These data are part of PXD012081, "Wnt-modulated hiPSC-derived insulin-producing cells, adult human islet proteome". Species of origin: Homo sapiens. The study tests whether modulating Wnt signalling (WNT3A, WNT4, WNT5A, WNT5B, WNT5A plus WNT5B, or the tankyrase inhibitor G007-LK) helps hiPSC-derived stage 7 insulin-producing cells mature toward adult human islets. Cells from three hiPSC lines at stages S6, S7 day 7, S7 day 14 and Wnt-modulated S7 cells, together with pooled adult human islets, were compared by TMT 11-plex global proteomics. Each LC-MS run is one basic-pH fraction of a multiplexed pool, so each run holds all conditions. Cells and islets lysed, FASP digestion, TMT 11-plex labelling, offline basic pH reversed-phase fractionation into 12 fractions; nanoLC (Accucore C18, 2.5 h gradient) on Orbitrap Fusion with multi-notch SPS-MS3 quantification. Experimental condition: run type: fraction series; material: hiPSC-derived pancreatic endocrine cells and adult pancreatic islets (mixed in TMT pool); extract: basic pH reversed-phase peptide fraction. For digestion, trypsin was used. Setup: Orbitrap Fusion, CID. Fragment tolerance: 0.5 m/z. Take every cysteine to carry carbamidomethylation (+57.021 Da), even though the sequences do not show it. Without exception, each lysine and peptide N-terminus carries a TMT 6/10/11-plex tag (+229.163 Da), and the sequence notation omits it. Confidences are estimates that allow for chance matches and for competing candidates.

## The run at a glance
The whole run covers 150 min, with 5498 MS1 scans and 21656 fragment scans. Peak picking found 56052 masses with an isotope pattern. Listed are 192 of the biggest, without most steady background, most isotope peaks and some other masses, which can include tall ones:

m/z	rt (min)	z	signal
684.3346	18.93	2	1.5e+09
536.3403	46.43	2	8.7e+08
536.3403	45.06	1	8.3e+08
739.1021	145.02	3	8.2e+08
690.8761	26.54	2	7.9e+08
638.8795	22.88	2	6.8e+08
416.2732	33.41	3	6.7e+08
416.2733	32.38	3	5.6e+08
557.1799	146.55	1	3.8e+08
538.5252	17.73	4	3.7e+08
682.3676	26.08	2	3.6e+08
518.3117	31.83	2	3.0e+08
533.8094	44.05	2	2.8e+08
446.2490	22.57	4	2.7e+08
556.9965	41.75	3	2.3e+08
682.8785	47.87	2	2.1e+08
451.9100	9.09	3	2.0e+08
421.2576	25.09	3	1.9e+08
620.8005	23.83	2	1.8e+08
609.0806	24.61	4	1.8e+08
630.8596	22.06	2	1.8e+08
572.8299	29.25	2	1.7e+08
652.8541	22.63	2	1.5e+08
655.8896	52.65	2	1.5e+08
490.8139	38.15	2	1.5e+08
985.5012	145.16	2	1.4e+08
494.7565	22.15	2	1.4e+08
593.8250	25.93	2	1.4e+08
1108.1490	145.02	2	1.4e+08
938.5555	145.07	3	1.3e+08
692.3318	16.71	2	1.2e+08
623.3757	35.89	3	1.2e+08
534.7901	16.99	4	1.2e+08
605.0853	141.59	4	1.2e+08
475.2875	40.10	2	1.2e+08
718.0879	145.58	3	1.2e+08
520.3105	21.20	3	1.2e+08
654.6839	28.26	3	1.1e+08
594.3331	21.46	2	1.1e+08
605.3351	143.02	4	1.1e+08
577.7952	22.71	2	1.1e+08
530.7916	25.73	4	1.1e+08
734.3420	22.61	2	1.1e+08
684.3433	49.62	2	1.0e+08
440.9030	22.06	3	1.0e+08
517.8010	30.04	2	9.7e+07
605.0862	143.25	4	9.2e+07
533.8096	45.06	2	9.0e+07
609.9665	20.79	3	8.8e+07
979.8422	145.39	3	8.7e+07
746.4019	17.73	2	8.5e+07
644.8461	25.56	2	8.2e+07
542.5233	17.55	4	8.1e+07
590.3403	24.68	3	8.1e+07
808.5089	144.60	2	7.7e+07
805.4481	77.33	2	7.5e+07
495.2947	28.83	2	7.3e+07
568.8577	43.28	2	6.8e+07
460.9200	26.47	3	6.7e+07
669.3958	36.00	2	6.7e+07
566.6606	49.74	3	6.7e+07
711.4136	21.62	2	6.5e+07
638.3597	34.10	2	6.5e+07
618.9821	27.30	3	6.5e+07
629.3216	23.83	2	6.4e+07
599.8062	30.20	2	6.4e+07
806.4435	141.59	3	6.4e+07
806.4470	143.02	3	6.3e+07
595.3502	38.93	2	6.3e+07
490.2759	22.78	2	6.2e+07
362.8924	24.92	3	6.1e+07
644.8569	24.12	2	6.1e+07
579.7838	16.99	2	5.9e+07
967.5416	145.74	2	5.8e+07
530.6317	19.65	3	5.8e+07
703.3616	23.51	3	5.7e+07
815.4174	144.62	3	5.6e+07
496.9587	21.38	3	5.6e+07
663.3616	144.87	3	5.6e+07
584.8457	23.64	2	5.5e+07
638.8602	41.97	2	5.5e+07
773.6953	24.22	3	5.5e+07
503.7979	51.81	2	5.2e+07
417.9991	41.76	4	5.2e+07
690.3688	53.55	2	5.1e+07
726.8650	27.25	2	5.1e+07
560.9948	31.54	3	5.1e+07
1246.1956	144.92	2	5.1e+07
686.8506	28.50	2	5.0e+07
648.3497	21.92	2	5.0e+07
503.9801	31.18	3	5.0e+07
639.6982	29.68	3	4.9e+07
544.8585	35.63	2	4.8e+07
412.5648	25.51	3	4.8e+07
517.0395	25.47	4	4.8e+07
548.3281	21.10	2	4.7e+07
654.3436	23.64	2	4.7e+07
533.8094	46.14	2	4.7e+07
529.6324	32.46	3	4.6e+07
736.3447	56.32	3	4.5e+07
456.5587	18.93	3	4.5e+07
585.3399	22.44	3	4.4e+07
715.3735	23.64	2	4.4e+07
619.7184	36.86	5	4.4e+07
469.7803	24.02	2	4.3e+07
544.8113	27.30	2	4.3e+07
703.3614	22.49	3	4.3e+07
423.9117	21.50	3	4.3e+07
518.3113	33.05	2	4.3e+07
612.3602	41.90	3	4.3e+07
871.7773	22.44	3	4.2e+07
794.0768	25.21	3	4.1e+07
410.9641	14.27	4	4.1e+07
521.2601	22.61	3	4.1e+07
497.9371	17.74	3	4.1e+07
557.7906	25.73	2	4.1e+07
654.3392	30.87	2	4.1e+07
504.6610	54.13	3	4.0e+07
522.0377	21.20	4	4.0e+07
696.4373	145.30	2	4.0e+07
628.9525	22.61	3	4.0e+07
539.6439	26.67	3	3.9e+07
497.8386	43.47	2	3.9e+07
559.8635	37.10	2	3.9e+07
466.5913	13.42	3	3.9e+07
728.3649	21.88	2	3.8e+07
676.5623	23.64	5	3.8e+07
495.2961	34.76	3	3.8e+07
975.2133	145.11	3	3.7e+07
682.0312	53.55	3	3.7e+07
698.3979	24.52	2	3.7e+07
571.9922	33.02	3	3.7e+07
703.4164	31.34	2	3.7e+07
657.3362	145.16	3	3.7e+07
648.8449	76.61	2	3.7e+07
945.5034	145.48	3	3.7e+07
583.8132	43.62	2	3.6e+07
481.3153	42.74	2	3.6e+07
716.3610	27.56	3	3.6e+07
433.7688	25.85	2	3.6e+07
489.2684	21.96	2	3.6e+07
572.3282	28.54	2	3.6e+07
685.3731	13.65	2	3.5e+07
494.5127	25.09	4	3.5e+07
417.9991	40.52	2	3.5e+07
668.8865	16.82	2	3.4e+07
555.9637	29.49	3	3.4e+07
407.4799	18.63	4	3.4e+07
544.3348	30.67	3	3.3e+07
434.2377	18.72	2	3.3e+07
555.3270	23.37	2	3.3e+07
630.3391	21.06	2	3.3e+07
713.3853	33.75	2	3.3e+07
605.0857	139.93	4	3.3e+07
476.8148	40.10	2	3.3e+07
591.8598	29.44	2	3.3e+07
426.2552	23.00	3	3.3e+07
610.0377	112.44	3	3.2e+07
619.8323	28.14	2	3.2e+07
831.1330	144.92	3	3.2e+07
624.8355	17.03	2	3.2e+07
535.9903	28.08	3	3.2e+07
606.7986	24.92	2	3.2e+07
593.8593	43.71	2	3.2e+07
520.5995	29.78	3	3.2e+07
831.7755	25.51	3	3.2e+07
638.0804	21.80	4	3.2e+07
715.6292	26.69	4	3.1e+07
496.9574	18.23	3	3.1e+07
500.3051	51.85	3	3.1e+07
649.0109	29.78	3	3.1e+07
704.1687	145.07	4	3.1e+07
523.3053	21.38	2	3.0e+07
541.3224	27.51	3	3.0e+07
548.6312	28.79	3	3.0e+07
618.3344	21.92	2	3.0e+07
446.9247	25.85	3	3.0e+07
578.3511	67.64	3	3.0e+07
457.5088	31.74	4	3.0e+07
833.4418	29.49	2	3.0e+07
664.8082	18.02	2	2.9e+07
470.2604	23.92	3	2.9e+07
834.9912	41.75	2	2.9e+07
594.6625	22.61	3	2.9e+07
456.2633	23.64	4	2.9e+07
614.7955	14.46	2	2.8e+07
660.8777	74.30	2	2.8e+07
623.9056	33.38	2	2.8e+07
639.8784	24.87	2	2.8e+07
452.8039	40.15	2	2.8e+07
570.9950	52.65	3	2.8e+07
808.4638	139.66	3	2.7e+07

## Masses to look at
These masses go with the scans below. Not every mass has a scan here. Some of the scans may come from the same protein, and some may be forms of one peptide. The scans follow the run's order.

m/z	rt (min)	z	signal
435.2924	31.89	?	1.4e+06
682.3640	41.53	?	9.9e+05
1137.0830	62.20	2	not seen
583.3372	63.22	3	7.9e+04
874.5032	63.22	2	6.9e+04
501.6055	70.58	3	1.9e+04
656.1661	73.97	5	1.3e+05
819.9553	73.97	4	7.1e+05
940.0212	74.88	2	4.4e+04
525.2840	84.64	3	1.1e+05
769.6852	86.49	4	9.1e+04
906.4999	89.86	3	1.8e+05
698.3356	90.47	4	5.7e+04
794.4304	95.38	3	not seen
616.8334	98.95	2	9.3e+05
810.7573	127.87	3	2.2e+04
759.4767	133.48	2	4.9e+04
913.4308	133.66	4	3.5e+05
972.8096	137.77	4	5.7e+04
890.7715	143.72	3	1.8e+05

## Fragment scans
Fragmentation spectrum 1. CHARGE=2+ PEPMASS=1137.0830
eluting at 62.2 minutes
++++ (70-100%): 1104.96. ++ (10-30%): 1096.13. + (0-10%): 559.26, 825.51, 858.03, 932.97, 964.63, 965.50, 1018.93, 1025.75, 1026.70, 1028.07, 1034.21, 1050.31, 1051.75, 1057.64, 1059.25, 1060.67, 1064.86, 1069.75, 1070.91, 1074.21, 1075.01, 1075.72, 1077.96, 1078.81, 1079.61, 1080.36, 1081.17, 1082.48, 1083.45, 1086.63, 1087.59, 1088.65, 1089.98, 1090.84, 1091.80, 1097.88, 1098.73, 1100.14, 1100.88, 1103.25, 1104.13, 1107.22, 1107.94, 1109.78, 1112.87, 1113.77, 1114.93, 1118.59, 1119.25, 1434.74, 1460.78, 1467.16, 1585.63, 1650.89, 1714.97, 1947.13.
Fragment matches:
m/z 964.63: y14^2+
m/z 559.26: b3
Top hit: DVDEAYM(ox)NKVELESR as its M+1 isotope
How sure: 35%
Source protein: Keratin, type II cytoskeletal 8 (KRT8, P05787) (or a close relative), if the peptide is right

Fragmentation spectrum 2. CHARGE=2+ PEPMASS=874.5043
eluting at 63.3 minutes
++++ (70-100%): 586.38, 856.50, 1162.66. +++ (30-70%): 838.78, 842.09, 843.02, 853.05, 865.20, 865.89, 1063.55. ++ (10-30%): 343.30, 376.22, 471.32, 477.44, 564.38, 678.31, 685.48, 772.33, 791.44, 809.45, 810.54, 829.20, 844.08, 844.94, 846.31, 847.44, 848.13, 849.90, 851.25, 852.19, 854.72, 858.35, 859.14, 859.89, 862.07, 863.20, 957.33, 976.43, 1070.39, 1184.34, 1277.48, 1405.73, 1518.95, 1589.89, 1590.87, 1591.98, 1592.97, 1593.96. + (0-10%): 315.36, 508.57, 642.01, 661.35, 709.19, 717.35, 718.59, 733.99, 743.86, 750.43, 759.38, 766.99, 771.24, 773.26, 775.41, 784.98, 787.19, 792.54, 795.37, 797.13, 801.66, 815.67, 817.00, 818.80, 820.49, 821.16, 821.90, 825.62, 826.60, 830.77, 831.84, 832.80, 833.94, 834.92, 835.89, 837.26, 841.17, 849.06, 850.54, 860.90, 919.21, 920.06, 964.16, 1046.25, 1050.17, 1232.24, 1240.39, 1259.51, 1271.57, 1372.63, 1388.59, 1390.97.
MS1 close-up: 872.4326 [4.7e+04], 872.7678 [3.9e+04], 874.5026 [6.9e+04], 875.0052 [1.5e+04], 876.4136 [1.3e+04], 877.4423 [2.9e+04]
Fragment matches:
m/z 376.22: y1
m/z 477.44: y2
m/z 564.38: y3
m/z 678.31: y4
m/z 791.44: y5
m/z 976.43: y7
m/z 1063.55: y8
m/z 1162.66: y9
m/z 1277.48: y10
m/z 1405.73: y11
m/z 343.30: b1
m/z 471.32: b2
m/z 586.38: b3
m/z 685.48: b4
m/z 772.33: b5
m/z 957.33: b7
m/z 1070.39: b8
m/z 1271.57: b10
m/z 1372.63: b11
m/z 661.35: y4-NH3
m/z 1259.51: y10-H2O
m/z 1388.59: y11-NH3
m/z 315.36: a1
m/z 865.89: parent-H2O^2+
m/z 773.26: b5 M+1
m/z 792.54: y5 M+1
Top hit: LQDVSGQLNSTK
How sure: 99%
Source protein: Bromodomain-containing protein 2 (BRD2, P25440)

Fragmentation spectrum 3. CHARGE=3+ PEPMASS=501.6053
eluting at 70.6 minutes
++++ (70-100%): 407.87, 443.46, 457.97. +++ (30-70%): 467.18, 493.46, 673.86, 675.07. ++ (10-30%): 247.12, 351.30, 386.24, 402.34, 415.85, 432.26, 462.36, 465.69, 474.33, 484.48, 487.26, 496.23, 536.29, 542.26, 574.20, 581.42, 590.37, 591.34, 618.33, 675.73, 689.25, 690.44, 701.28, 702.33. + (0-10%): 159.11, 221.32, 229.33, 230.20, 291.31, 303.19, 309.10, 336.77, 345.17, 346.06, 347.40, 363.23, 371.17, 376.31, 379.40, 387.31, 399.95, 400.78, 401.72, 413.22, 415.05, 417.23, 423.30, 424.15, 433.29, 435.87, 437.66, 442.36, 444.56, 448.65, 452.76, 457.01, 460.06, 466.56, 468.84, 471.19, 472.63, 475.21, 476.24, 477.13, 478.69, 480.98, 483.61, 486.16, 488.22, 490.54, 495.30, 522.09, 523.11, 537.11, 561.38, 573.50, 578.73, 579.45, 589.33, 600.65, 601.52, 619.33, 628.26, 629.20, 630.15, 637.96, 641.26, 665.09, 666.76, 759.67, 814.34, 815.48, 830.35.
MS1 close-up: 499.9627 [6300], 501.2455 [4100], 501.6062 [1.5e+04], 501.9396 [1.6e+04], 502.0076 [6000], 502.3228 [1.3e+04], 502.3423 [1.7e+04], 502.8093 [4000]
Fragment matches:
m/z 303.19: y2
m/z 432.26: y3
m/z 618.33: y5
m/z 689.25: y6
m/z 630.15: b4
m/z 701.28: b5
m/z 814.34: b6
m/z 407.87: b6^2+
m/z 443.46: b7^2+
m/z 536.29: b9^2+
m/z 600.65: b10^2+
m/z 619.33: y5 M+1
m/z 702.33: b5 M+1
m/z 815.48: b6 M+1
Top hit: SLEAAIADAEQR
How sure: 90%
Source protein: Keratin, type II cytoskeletal 8 (KRT8, P05787) (or a close relative)

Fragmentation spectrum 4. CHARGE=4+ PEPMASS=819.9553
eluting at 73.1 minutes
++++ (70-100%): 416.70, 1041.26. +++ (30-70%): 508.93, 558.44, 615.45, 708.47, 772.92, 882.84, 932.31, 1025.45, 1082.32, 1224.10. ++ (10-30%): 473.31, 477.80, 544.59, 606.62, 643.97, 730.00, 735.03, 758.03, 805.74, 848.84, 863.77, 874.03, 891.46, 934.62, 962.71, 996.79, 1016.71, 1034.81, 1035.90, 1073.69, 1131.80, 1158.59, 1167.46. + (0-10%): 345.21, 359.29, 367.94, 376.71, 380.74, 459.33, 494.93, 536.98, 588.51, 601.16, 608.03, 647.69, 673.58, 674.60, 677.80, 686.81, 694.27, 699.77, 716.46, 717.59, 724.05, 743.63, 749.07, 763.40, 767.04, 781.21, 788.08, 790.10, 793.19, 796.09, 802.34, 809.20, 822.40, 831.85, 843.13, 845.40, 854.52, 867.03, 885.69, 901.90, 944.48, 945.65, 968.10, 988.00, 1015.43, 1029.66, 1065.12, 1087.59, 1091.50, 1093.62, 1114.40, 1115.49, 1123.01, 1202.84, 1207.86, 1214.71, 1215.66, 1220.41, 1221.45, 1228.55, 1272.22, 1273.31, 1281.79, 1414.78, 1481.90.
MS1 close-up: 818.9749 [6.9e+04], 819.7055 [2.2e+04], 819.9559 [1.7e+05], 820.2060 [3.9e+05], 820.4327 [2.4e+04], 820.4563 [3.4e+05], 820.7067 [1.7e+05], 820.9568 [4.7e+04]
Fragment matches:
m/z 962.71: y6
m/z 1091.50: y7
m/z 882.84: y11^2+
m/z 932.31: y12^2+
m/z 996.79: y13^2+
m/z 1025.45: y14^2+
m/z 1082.32: y15^2+
m/z 1131.80: y16^2+
m/z 1167.46: y17^2+
m/z 1224.10: y18^2+
m/z 416.70: b3^2+
m/z 1414.78: b9
m/z 1093.62: b14^2+
m/z 1207.86: b16^2+
m/z 805.74: b16^3+
m/z 459.33: y2-H2O
m/z 891.46: b18^3+ or y20-H2O^3+
Top hit: KEDIAVNGEVEGKEEVEQETK
How sure: 99%
Source protein: Neurofilament medium polypeptide (NEFM, P07197)

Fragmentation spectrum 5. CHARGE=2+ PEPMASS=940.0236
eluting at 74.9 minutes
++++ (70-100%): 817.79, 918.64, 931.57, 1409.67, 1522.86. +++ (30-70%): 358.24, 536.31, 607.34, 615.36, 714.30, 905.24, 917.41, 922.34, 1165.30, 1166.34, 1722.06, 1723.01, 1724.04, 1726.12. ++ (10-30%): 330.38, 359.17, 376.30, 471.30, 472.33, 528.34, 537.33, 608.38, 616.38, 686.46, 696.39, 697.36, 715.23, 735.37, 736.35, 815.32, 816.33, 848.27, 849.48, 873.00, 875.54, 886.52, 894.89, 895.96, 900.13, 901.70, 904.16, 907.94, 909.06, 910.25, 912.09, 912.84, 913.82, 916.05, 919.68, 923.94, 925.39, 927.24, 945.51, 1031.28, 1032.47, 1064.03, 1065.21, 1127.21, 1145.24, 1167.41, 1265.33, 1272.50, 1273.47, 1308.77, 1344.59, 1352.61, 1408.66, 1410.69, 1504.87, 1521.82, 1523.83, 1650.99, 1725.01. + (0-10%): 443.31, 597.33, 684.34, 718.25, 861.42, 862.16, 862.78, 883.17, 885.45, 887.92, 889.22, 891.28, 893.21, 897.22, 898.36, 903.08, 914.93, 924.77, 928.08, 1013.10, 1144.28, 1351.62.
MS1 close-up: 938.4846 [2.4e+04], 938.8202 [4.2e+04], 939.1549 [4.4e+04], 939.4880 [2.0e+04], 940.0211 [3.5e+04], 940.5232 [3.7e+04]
Fragment matches:
m/z 376.30: y1
m/z 536.31: y2
m/z 607.34: y3
m/z 735.37: y4
m/z 1351.62: y10
m/z 1408.66: y11
m/z 1521.82: y12
m/z 358.24: b1
m/z 471.30: b2
m/z 528.34: b3
m/z 615.36: b4
m/z 714.30: b5
m/z 815.32: b6
m/z 597.33: b4-H2O
m/z 696.39: b5-H2O
m/z 443.31: a2
m/z 686.46: a5
m/z 359.17: b1 M+1
m/z 472.33: b2 M+1
m/z 537.33: y2 M+1
m/z 608.38: y3 M+1
m/z 616.38: b4 M+1
Top hit: QIGSVTESLQACK
How sure: 75%
Alternatives: QIGSVTESIQACK (20%)
Leucine and isoleucine cannot be told apart here.
Source protein: Alpha-enolase (ENO1, P06733) (or a close relative)

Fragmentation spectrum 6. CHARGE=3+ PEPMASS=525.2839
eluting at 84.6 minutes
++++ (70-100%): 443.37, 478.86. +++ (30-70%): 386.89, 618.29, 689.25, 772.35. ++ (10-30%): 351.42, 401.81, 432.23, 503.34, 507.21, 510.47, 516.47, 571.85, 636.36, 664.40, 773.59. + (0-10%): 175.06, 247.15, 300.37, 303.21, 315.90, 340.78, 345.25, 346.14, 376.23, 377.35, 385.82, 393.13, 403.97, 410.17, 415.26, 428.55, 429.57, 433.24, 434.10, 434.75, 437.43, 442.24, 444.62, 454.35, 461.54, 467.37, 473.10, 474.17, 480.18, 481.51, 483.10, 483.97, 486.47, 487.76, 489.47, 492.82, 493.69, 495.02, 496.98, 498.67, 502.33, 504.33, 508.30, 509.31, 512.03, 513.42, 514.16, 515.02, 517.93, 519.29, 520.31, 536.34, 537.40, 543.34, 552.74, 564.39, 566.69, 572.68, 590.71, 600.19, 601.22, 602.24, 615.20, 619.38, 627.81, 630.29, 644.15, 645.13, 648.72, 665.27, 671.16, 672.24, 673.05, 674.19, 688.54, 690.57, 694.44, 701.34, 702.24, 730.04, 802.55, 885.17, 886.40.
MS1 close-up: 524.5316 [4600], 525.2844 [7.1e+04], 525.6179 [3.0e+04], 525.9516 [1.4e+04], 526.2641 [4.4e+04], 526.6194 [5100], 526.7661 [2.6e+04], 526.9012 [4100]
Against scan 3, the neutral mass is about 71.04 Da heavier. The peaks in common include that scan's y2, y3, y5 and y6. Moved by the same mass, divided by the ion's charge: that scan's b4 to 701.34 (b5 here), b5 to 772.35 (b6 here), b6^2+ to 443.37 (b7^2+ here), b7^2+ to 478.86 (b8^2+ here), b9^2+ to 571.85 (b10^2+ here).
Fragment matches:
m/z 175.06: y1
m/z 303.21: y2
m/z 432.23: y3
m/z 503.34: y4
m/z 618.29: y5
m/z 689.25: y6
m/z 802.55: y7
m/z 401.81: y7^2+
m/z 437.43: y8^2+
m/z 630.29: b4
m/z 701.34: b5
m/z 351.42: b5^2+
m/z 772.35: b6
m/z 386.89: b6^2+
m/z 443.37: b7^2+
m/z 478.86: b8^2+
m/z 536.34: b9^2+
m/z 571.85: b10^2+
m/z 636.36: b11^2+
m/z 433.24: y3 M+1
m/z 619.38: y5 M+1
m/z 702.24: b5 M+1
Top hit: ASLEAAIADAEQR
How sure: 99%
Source protein: Keratin, type II cytoskeletal 8 (KRT8, P05787) (or a close relative)

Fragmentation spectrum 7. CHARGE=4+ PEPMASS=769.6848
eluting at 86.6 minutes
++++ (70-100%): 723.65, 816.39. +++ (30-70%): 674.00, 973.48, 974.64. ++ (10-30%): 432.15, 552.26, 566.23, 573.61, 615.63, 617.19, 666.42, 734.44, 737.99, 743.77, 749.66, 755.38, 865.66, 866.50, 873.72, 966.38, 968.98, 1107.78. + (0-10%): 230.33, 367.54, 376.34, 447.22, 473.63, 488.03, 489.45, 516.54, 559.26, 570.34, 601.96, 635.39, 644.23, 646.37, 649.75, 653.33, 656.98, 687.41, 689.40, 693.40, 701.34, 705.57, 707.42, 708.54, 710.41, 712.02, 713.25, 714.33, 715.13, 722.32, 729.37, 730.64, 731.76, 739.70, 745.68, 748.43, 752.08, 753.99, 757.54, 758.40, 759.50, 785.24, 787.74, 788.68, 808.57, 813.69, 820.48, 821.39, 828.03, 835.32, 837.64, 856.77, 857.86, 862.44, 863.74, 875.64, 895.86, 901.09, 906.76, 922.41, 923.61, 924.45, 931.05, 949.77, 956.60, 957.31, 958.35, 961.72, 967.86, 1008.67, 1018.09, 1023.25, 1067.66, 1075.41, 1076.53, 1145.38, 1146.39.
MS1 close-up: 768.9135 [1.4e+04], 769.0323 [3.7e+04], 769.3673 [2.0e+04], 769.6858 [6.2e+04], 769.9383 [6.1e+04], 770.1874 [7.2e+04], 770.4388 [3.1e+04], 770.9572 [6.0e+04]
Fragment matches:
m/z 376.34: y1
m/z 573.61: y6^2+
m/z 816.39: y11^2+
m/z 873.72: y12^2+
m/z 924.45: y13^2+
m/z 973.48: y14^2+
m/z 974.64: b4
m/z 566.23: b6^2+
m/z 615.63: b7^2+
m/z 723.65: b9^2+
m/z 752.08: b10^2+
m/z 966.38: b14^2+
m/z 1107.78: b17^2+
m/z 617.19: b3 or y7^2+
Top hit: EEEKGVVTN(deam)GLDLSPADEKK
How sure: 65%
Source protein: Neurofilament medium polypeptide (NEFM, P07197), if the peptide is right

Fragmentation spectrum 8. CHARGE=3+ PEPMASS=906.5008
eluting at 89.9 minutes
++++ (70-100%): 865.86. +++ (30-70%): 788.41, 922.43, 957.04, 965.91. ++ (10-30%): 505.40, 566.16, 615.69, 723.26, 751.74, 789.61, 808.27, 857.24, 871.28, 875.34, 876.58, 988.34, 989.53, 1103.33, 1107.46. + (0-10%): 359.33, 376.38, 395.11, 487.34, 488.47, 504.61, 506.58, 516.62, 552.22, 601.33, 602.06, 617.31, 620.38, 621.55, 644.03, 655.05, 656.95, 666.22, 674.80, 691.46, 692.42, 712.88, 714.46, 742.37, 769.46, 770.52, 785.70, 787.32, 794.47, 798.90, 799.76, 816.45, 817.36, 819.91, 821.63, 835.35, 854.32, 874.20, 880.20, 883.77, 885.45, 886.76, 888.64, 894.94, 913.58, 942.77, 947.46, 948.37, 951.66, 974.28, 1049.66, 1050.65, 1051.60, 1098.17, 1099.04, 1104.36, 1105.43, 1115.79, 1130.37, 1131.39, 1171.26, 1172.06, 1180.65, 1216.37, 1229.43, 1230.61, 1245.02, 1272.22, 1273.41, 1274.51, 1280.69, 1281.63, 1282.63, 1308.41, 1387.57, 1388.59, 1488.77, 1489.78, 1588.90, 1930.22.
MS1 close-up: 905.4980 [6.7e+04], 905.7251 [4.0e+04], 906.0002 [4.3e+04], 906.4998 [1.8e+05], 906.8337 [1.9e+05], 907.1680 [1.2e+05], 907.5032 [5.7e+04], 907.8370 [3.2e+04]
Fragment matches:
m/z 505.40: y2
m/z 620.38: y3
m/z 691.46: y4
m/z 788.41: y5
m/z 875.34: y6
m/z 988.34: y7
m/z 1103.33: y8
m/z 552.22: y8^2+
m/z 1273.41: y10
m/z 1387.57: y11
m/z 1488.77: y12
m/z 794.47: y13^2+
m/z 1115.79: y17^2+
m/z 617.31: b3
m/z 1130.37: b6
m/z 566.16: b6^2+
m/z 1229.43: b7
m/z 615.69: b7^2+
m/z 666.22: b8^2+
m/z 723.26: b9^2+
m/z 751.74: b10^2+
m/z 808.27: b11^2+
m/z 865.86: b12^2+
m/z 922.43: b13^2+
m/z 965.91: b14^2+
m/z 1049.66: b16^2+
m/z 1107.46: b17^2+
m/z 857.24: y6-H2O or b12-NH3^2+
m/z 506.58: y2 M+1
m/z 621.55: y3 M+1
m/z 692.42: y4 M+1
m/z 789.61: y5 M+1
m/z 989.53: y7 M+1
m/z 1104.36: y8 M+1
m/z 1131.39: b6 M+1
m/z 1230.61: b7 M+1
m/z 1274.51: y10 M+1
m/z 1388.59: y11 M+1
m/z 1489.78: y12 M+1
Top hit: EEEKGVVTNGLDLSPADEK
How sure: 99%
Source protein: Neurofilament medium polypeptide (NEFM, P07197)

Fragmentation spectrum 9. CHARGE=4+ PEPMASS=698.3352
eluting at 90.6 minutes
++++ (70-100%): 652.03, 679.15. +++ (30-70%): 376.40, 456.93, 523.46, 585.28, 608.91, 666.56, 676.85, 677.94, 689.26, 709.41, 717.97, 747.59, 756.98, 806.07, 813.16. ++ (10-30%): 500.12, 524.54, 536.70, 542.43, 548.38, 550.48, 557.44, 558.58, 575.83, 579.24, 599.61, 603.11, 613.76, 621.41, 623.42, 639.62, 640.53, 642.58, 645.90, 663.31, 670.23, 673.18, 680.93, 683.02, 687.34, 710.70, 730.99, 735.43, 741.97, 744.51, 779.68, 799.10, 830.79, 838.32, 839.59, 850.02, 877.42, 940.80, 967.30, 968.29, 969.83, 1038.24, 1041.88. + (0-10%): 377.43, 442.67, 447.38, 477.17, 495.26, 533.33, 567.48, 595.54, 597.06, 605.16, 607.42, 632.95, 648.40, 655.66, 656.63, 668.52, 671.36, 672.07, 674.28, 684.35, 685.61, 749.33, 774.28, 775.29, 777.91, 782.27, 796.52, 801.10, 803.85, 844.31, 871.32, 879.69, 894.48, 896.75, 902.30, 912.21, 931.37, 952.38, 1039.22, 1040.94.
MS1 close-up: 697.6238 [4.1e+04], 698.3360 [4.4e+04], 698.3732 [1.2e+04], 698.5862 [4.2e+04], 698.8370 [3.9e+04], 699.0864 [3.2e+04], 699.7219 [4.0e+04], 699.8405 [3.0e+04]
Fragment matches:
m/z 376.40: y1
m/z 523.46: y2
m/z 709.41: y3
m/z 838.32: y4
m/z 967.30: y5
m/z 717.97: y9^2+
m/z 839.59: y11^2+
m/z 687.34: b4
m/z 774.28: b5
m/z 557.44: b8^2+
m/z 679.15: b10^2+
m/z 744.51: b11^2+
m/z 813.16: b12^2+
m/z 585.28: b13^3+
m/z 608.91: b14^3+
m/z 756.98: b17^3+
m/z 806.07: b18^3+
m/z 931.37: y13-H2O^2+
m/z 894.48: b6-NH3
m/z 377.43: y1 M+1
m/z 524.54: y2 M+1
Top hit: SQLESHSDQN(deam)MHQAEEWFK
How sure: 95%
Source protein: Neurofilament medium polypeptide (NEFM, P07197)

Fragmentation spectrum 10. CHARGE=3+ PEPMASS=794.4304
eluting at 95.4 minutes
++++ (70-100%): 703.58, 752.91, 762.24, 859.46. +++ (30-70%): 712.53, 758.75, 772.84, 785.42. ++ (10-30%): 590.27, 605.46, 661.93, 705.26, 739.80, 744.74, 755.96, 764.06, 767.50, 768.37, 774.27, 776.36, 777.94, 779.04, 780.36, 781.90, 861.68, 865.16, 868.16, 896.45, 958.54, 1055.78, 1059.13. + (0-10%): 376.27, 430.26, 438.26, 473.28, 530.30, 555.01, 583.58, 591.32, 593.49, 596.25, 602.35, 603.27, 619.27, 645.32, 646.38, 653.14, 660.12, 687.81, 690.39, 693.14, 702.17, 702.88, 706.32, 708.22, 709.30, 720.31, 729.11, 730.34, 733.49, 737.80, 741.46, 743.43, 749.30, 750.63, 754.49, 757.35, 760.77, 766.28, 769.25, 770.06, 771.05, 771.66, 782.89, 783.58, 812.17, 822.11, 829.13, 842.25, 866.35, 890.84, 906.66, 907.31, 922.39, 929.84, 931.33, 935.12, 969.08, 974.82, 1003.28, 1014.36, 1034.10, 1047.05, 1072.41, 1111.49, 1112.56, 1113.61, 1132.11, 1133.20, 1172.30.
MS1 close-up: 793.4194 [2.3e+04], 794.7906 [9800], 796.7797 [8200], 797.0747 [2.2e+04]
Fragment matches:
m/z 590.27: y5
m/z 705.26: y6
m/z 859.46: y8
m/z 958.54: y9
m/z 473.28: b4^2+
m/z 605.46: b6^2+
m/z 661.93: b7^2+
m/z 712.53: b8^2+
m/z 896.45: b12^2+
m/z 703.58: b8-H2O^2+
m/z 752.91: b9-H2O^2+
m/z 762.24: y7 or b9^2+
m/z 591.32: y5 M+1
m/z 706.32: y6 M+1
Top hit: KATWYTLTVPGDSPCAR
How sure: 98%
Source protein: Rab9 effector protein with kelch motifs (RABEPK, Q7Z6M1)

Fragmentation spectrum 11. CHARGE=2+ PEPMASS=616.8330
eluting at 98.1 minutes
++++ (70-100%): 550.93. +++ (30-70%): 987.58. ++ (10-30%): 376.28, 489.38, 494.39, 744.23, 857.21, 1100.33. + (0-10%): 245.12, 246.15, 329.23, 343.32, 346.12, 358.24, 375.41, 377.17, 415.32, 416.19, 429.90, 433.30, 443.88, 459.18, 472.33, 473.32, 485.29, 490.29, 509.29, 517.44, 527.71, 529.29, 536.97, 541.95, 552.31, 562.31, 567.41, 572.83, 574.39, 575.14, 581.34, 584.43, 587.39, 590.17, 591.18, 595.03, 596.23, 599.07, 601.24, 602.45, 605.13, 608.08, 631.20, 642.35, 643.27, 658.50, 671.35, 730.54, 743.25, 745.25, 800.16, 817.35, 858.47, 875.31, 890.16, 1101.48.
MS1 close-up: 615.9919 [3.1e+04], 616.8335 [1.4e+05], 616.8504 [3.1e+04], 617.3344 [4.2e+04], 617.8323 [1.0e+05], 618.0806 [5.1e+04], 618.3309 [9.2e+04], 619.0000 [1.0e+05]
Fragment matches:
m/z 246.15: y2
m/z 591.18: y5
m/z 642.35: b4
m/z 858.47: b6
m/z 987.58: b7
m/z 1100.33: b8
m/z 744.23: y7-NH3
m/z 643.27: b4 M+1
m/z 745.25: y7-NH3 M+1
m/z 1101.48: b8 M+1
Top hit: LEGLTDEIN
How sure: 99%
Source protein: Keratin, type II cytoskeletal 8 (KRT8, P05787) (or a close relative)

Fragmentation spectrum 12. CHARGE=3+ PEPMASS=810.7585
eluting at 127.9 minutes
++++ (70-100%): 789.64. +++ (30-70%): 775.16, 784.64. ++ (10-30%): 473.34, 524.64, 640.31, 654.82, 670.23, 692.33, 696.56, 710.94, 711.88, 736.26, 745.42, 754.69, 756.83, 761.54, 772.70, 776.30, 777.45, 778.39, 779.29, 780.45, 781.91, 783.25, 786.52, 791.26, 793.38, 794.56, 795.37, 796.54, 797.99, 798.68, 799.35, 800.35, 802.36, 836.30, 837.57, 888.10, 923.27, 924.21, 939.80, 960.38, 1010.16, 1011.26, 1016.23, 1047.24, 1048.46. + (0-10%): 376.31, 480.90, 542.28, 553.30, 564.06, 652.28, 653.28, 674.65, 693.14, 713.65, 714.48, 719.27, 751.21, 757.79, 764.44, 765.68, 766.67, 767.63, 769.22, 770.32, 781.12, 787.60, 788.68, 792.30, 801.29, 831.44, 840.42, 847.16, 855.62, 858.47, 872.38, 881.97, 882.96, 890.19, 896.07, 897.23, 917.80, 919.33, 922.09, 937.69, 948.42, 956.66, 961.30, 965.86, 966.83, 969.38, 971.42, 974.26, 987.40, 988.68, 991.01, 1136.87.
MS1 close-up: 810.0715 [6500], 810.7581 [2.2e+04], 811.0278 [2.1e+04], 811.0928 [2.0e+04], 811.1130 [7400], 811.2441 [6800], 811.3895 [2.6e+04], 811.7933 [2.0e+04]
Fragment matches:
m/z 640.31: y5
m/z 836.30: y7
m/z 923.27: y8
m/z 1010.16: y9
m/z 692.33: y12^2+
m/z 960.38: b7
m/z 710.94: b11^2+
m/z 797.99: b13^2+
m/z 924.21: y8 M+1
m/z 961.30: b7 M+1
Top hit: M(ox)LAQSALSPYLSSPVSSYQR
How sure: 90%
Source protein: RNA-binding motif, single-stranded-interacting protein 2 (RBMS2, Q15434)

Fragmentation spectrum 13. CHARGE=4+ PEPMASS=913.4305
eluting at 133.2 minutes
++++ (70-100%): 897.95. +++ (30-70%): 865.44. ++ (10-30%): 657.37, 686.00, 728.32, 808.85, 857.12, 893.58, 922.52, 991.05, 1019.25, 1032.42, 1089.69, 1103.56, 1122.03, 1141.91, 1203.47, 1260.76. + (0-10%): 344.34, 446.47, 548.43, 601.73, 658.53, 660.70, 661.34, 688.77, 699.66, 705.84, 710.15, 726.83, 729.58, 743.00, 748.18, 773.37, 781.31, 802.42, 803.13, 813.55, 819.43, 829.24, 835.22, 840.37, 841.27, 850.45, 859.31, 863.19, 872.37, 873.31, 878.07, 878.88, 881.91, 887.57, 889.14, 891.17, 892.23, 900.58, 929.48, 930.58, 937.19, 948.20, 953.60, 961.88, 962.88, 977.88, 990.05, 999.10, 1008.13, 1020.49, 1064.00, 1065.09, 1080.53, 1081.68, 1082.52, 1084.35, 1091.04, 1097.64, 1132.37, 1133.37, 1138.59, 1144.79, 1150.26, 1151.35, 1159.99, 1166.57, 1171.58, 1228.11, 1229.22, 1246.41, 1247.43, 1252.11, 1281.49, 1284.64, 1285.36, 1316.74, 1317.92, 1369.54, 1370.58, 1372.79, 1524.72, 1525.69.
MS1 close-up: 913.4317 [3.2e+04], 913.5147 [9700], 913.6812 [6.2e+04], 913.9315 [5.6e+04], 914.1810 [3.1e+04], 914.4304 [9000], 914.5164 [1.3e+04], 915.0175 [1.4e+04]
Fragment matches:
m/z 1369.54: y11
m/z 1064.00: y17^2+
m/z 1203.47: y19^2+
m/z 657.37: b4
m/z 728.32: b5
m/z 891.17: b6
m/z 1019.25: b7
m/z 1132.37: b8
m/z 1246.41: b9
m/z 961.88: b14^2+
m/z 1141.91: b17^2+
m/z 892.23: b6 M+1
m/z 1133.37: b8 M+1
Top hit: NPTDAYQLNYDM(ox)HNPFDICAASYRPIYR
How sure: 99%
Source protein: Coatomer subunit alpha (COPA, P53621)

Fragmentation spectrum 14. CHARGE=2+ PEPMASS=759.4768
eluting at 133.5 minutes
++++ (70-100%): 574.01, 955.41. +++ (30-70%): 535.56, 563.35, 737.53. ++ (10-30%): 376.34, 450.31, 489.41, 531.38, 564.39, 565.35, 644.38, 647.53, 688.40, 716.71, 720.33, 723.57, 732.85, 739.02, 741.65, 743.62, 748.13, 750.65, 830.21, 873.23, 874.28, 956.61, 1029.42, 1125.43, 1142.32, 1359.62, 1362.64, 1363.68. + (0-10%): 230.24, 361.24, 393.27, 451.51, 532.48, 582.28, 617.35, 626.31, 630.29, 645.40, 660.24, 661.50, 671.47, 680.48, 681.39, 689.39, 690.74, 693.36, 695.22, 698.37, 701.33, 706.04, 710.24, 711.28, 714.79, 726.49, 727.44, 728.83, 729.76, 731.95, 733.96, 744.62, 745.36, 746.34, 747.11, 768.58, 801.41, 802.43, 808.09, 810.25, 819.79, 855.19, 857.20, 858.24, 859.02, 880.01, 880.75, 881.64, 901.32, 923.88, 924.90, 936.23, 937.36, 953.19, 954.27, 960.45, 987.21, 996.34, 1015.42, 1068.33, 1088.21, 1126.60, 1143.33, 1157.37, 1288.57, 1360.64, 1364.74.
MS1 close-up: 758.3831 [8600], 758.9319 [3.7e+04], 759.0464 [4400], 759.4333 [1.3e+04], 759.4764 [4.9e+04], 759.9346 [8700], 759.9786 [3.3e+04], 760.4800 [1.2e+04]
Fragment matches:
m/z 376.34: y1
m/z 489.41: y2
m/z 617.35: y3
m/z 688.40: y4
m/z 801.41: y5
m/z 955.41: y7
m/z 393.27: b1
m/z 450.31: b2
m/z 563.35: b3
m/z 660.24: b4
m/z 901.32: b7
m/z 1029.42: b8
m/z 671.47: y4-NH3
m/z 802.43: a6
m/z 1125.43: y9 or b9-NH3
m/z 750.65: parent-H2O^2+
m/z 451.51: b2 M+1
m/z 564.39: b3 M+1
m/z 956.61: y7 M+1
Top hit: YGLPGLAQLK
How sure: 99%
Source protein: Endonuclease G, mitochondrial (ENDOG, Q14249)

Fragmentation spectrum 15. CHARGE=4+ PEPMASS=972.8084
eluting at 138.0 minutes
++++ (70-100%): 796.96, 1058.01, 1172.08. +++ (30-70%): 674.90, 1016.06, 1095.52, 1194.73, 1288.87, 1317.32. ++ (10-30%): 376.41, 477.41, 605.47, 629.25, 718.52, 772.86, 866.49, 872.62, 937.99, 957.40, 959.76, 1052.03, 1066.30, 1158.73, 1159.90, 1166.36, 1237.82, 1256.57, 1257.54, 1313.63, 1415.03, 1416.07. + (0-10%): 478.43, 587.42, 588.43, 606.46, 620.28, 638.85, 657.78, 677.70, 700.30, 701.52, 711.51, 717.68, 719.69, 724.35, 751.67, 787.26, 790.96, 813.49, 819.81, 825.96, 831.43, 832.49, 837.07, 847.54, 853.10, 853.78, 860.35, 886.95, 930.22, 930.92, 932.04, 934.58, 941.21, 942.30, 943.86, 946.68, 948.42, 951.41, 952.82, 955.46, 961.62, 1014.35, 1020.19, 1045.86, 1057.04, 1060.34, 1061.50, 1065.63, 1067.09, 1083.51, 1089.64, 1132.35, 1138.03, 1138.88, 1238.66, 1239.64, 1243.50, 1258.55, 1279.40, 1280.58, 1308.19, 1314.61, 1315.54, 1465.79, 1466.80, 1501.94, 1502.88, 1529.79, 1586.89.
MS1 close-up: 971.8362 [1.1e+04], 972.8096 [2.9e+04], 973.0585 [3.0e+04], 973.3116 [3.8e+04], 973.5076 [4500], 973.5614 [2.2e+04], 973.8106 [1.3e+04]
Fragment matches:
m/z 376.41: y1
m/z 477.41: y2
m/z 605.47: y3
m/z 718.52: y4
m/z 959.76: y6
m/z 629.25: y9^2+
m/z 1501.94: y12
m/z 930.22: y16^2+
m/z 674.90: b8^2+
m/z 772.86: b10^2+
m/z 1016.06: b15^2+
m/z 1066.30: b16^2+
m/z 1158.73: b18^2+
m/z 1237.82: b20^2+
m/z 587.42: y3-H2O
m/z 588.43: y3-NH3
m/z 872.62: b6-NH3
m/z 1279.40: b21-H2O^2+
m/z 1415.03: y11 or b24^2+
m/z 478.43: y2 M+1
m/z 606.46: y3 M+1
m/z 719.69: y4 M+1
m/z 1502.88: y12 M+1
Top hit: VM(ox)SVVQTKPVQTSAVTGQASTGPVTQIIQTK
How sure: 99%
Source protein: Host cell factor 1 (HCFC1, P51610)

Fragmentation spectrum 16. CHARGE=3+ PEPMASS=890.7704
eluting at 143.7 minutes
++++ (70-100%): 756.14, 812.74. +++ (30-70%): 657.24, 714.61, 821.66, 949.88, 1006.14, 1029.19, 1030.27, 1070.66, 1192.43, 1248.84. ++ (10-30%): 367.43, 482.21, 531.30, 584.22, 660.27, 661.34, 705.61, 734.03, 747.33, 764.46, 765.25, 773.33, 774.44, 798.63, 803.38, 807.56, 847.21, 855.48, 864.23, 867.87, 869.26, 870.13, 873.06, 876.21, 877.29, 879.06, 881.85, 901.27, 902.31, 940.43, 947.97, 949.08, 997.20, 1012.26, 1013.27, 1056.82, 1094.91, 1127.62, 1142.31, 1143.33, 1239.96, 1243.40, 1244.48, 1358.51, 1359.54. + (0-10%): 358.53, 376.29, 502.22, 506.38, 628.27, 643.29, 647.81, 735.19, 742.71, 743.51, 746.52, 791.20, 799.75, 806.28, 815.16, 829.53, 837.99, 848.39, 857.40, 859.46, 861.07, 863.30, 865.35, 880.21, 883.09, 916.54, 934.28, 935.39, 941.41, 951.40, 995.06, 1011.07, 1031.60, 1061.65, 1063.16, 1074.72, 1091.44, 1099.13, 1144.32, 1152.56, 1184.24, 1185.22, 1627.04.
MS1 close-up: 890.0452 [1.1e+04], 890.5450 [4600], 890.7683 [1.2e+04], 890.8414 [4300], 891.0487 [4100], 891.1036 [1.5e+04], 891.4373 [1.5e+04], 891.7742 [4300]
Fragment matches:
m/z 531.30: y4
m/z 660.27: y5
m/z 773.33: y6
m/z 901.27: y7
m/z 1029.19: y8
m/z 1243.40: y10
m/z 1358.51: y11
m/z 869.26: y14^2+
m/z 1094.91: y18^2+
m/z 1152.56: y19^2+
m/z 482.21: b2
m/z 847.21: b5
m/z 934.28: b6
m/z 657.24: b9^2+
m/z 714.61: b10^2+
m/z 765.25: b11^2+
m/z 821.66: b12^2+
m/z 949.88: b14^2+
m/z 1006.14: b15^2+
m/z 1070.66: b16^2+
m/z 1127.62: b17^2+
m/z 1192.43: b18^2+
m/z 1248.84: b19^2+
m/z 643.29: y5-NH3
m/z 940.43: b14-H2O^2+
m/z 1061.65: b16-H2O^2+
m/z 661.34: y5 M+1
m/z 774.44: y6 M+1
m/z 848.39: b5 M+1
m/z 902.31: y7 M+1
m/z 1030.27: y8 M+1
m/z 1244.48: y10 M+1
m/z 1359.54: y11 M+1
Top hit: HN(deam)HDLSSYQDTIQQLENELR
How sure: 95%
Source protein: Neurofilament medium polypeptide (NEFM, P07197)

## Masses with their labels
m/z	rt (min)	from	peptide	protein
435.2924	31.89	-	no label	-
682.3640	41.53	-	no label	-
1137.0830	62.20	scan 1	DVDEAYM(ox)NKVELESR as its M+1 isotope (only a guess)	KRT8 (or a close relative), if the peptide is right
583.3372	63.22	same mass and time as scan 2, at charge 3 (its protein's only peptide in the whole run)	LQDVSGQLNSTK	BRD2 (rests on one peptide)
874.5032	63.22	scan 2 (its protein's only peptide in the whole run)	LQDVSGQLNSTK	BRD2 (rests on one peptide)
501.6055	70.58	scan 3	SLEAAIADAEQR	KRT8 (or a close relative)
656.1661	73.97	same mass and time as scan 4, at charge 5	KEDIAVNGEVEGKEEVEQETK	NEFM
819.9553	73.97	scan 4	KEDIAVNGEVEGKEEVEQETK	NEFM
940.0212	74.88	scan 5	QIGSVTESLQACK (I or L uncertain)	ENO1 (or a close relative)
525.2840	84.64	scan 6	ASLEAAIADAEQR	KRT8 (or a close relative)
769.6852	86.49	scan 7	EEEKGVVTN(deam)GLDLSPADEKK (uncertain)	NEFM, if the peptide is right
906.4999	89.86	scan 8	EEEKGVVTNGLDLSPADEK	NEFM
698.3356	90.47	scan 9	SQLESHSDQN(deam)MHQAEEWFK	NEFM
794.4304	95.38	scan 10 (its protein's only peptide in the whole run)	KATWYTLTVPGDSPCAR	RABEPK (rests on one peptide)
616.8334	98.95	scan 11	LEGLTDEIN	KRT8 (or a close relative)
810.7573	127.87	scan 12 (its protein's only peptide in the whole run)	M(ox)LAQSALSPYLSSPVSSYQR	RBMS2 (rests on one peptide)
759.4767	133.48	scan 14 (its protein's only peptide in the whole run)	YGLPGLAQLK	ENDOG (rests on one peptide)
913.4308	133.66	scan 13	NPTDAYQLNYDM(ox)HNPFDICAASYRPIYR	COPA
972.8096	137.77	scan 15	VM(ox)SVVQTKPVQTSAVTGQASTGPVTQIIQTK	HCFC1
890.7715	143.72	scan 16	HN(deam)HDLSSYQDTIQQLENELR	NEFM

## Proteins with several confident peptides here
- Scans 3, 6 and 11: 3 peptides of Keratin, type II cytoskeletal 8 (KRT8, P05787). These scans cover residues 214-222 and 329-341 of its 483 residues. Scan 1 may belong here too.
- Scans 4, 8, 9 and 16: 4 peptides of Neurofilament medium polypeptide (NEFM, P07197). These scans cover residues 275-293, 352-371, 797-817 and 824-842 of its 916 residues. Scan 7 may belong here too.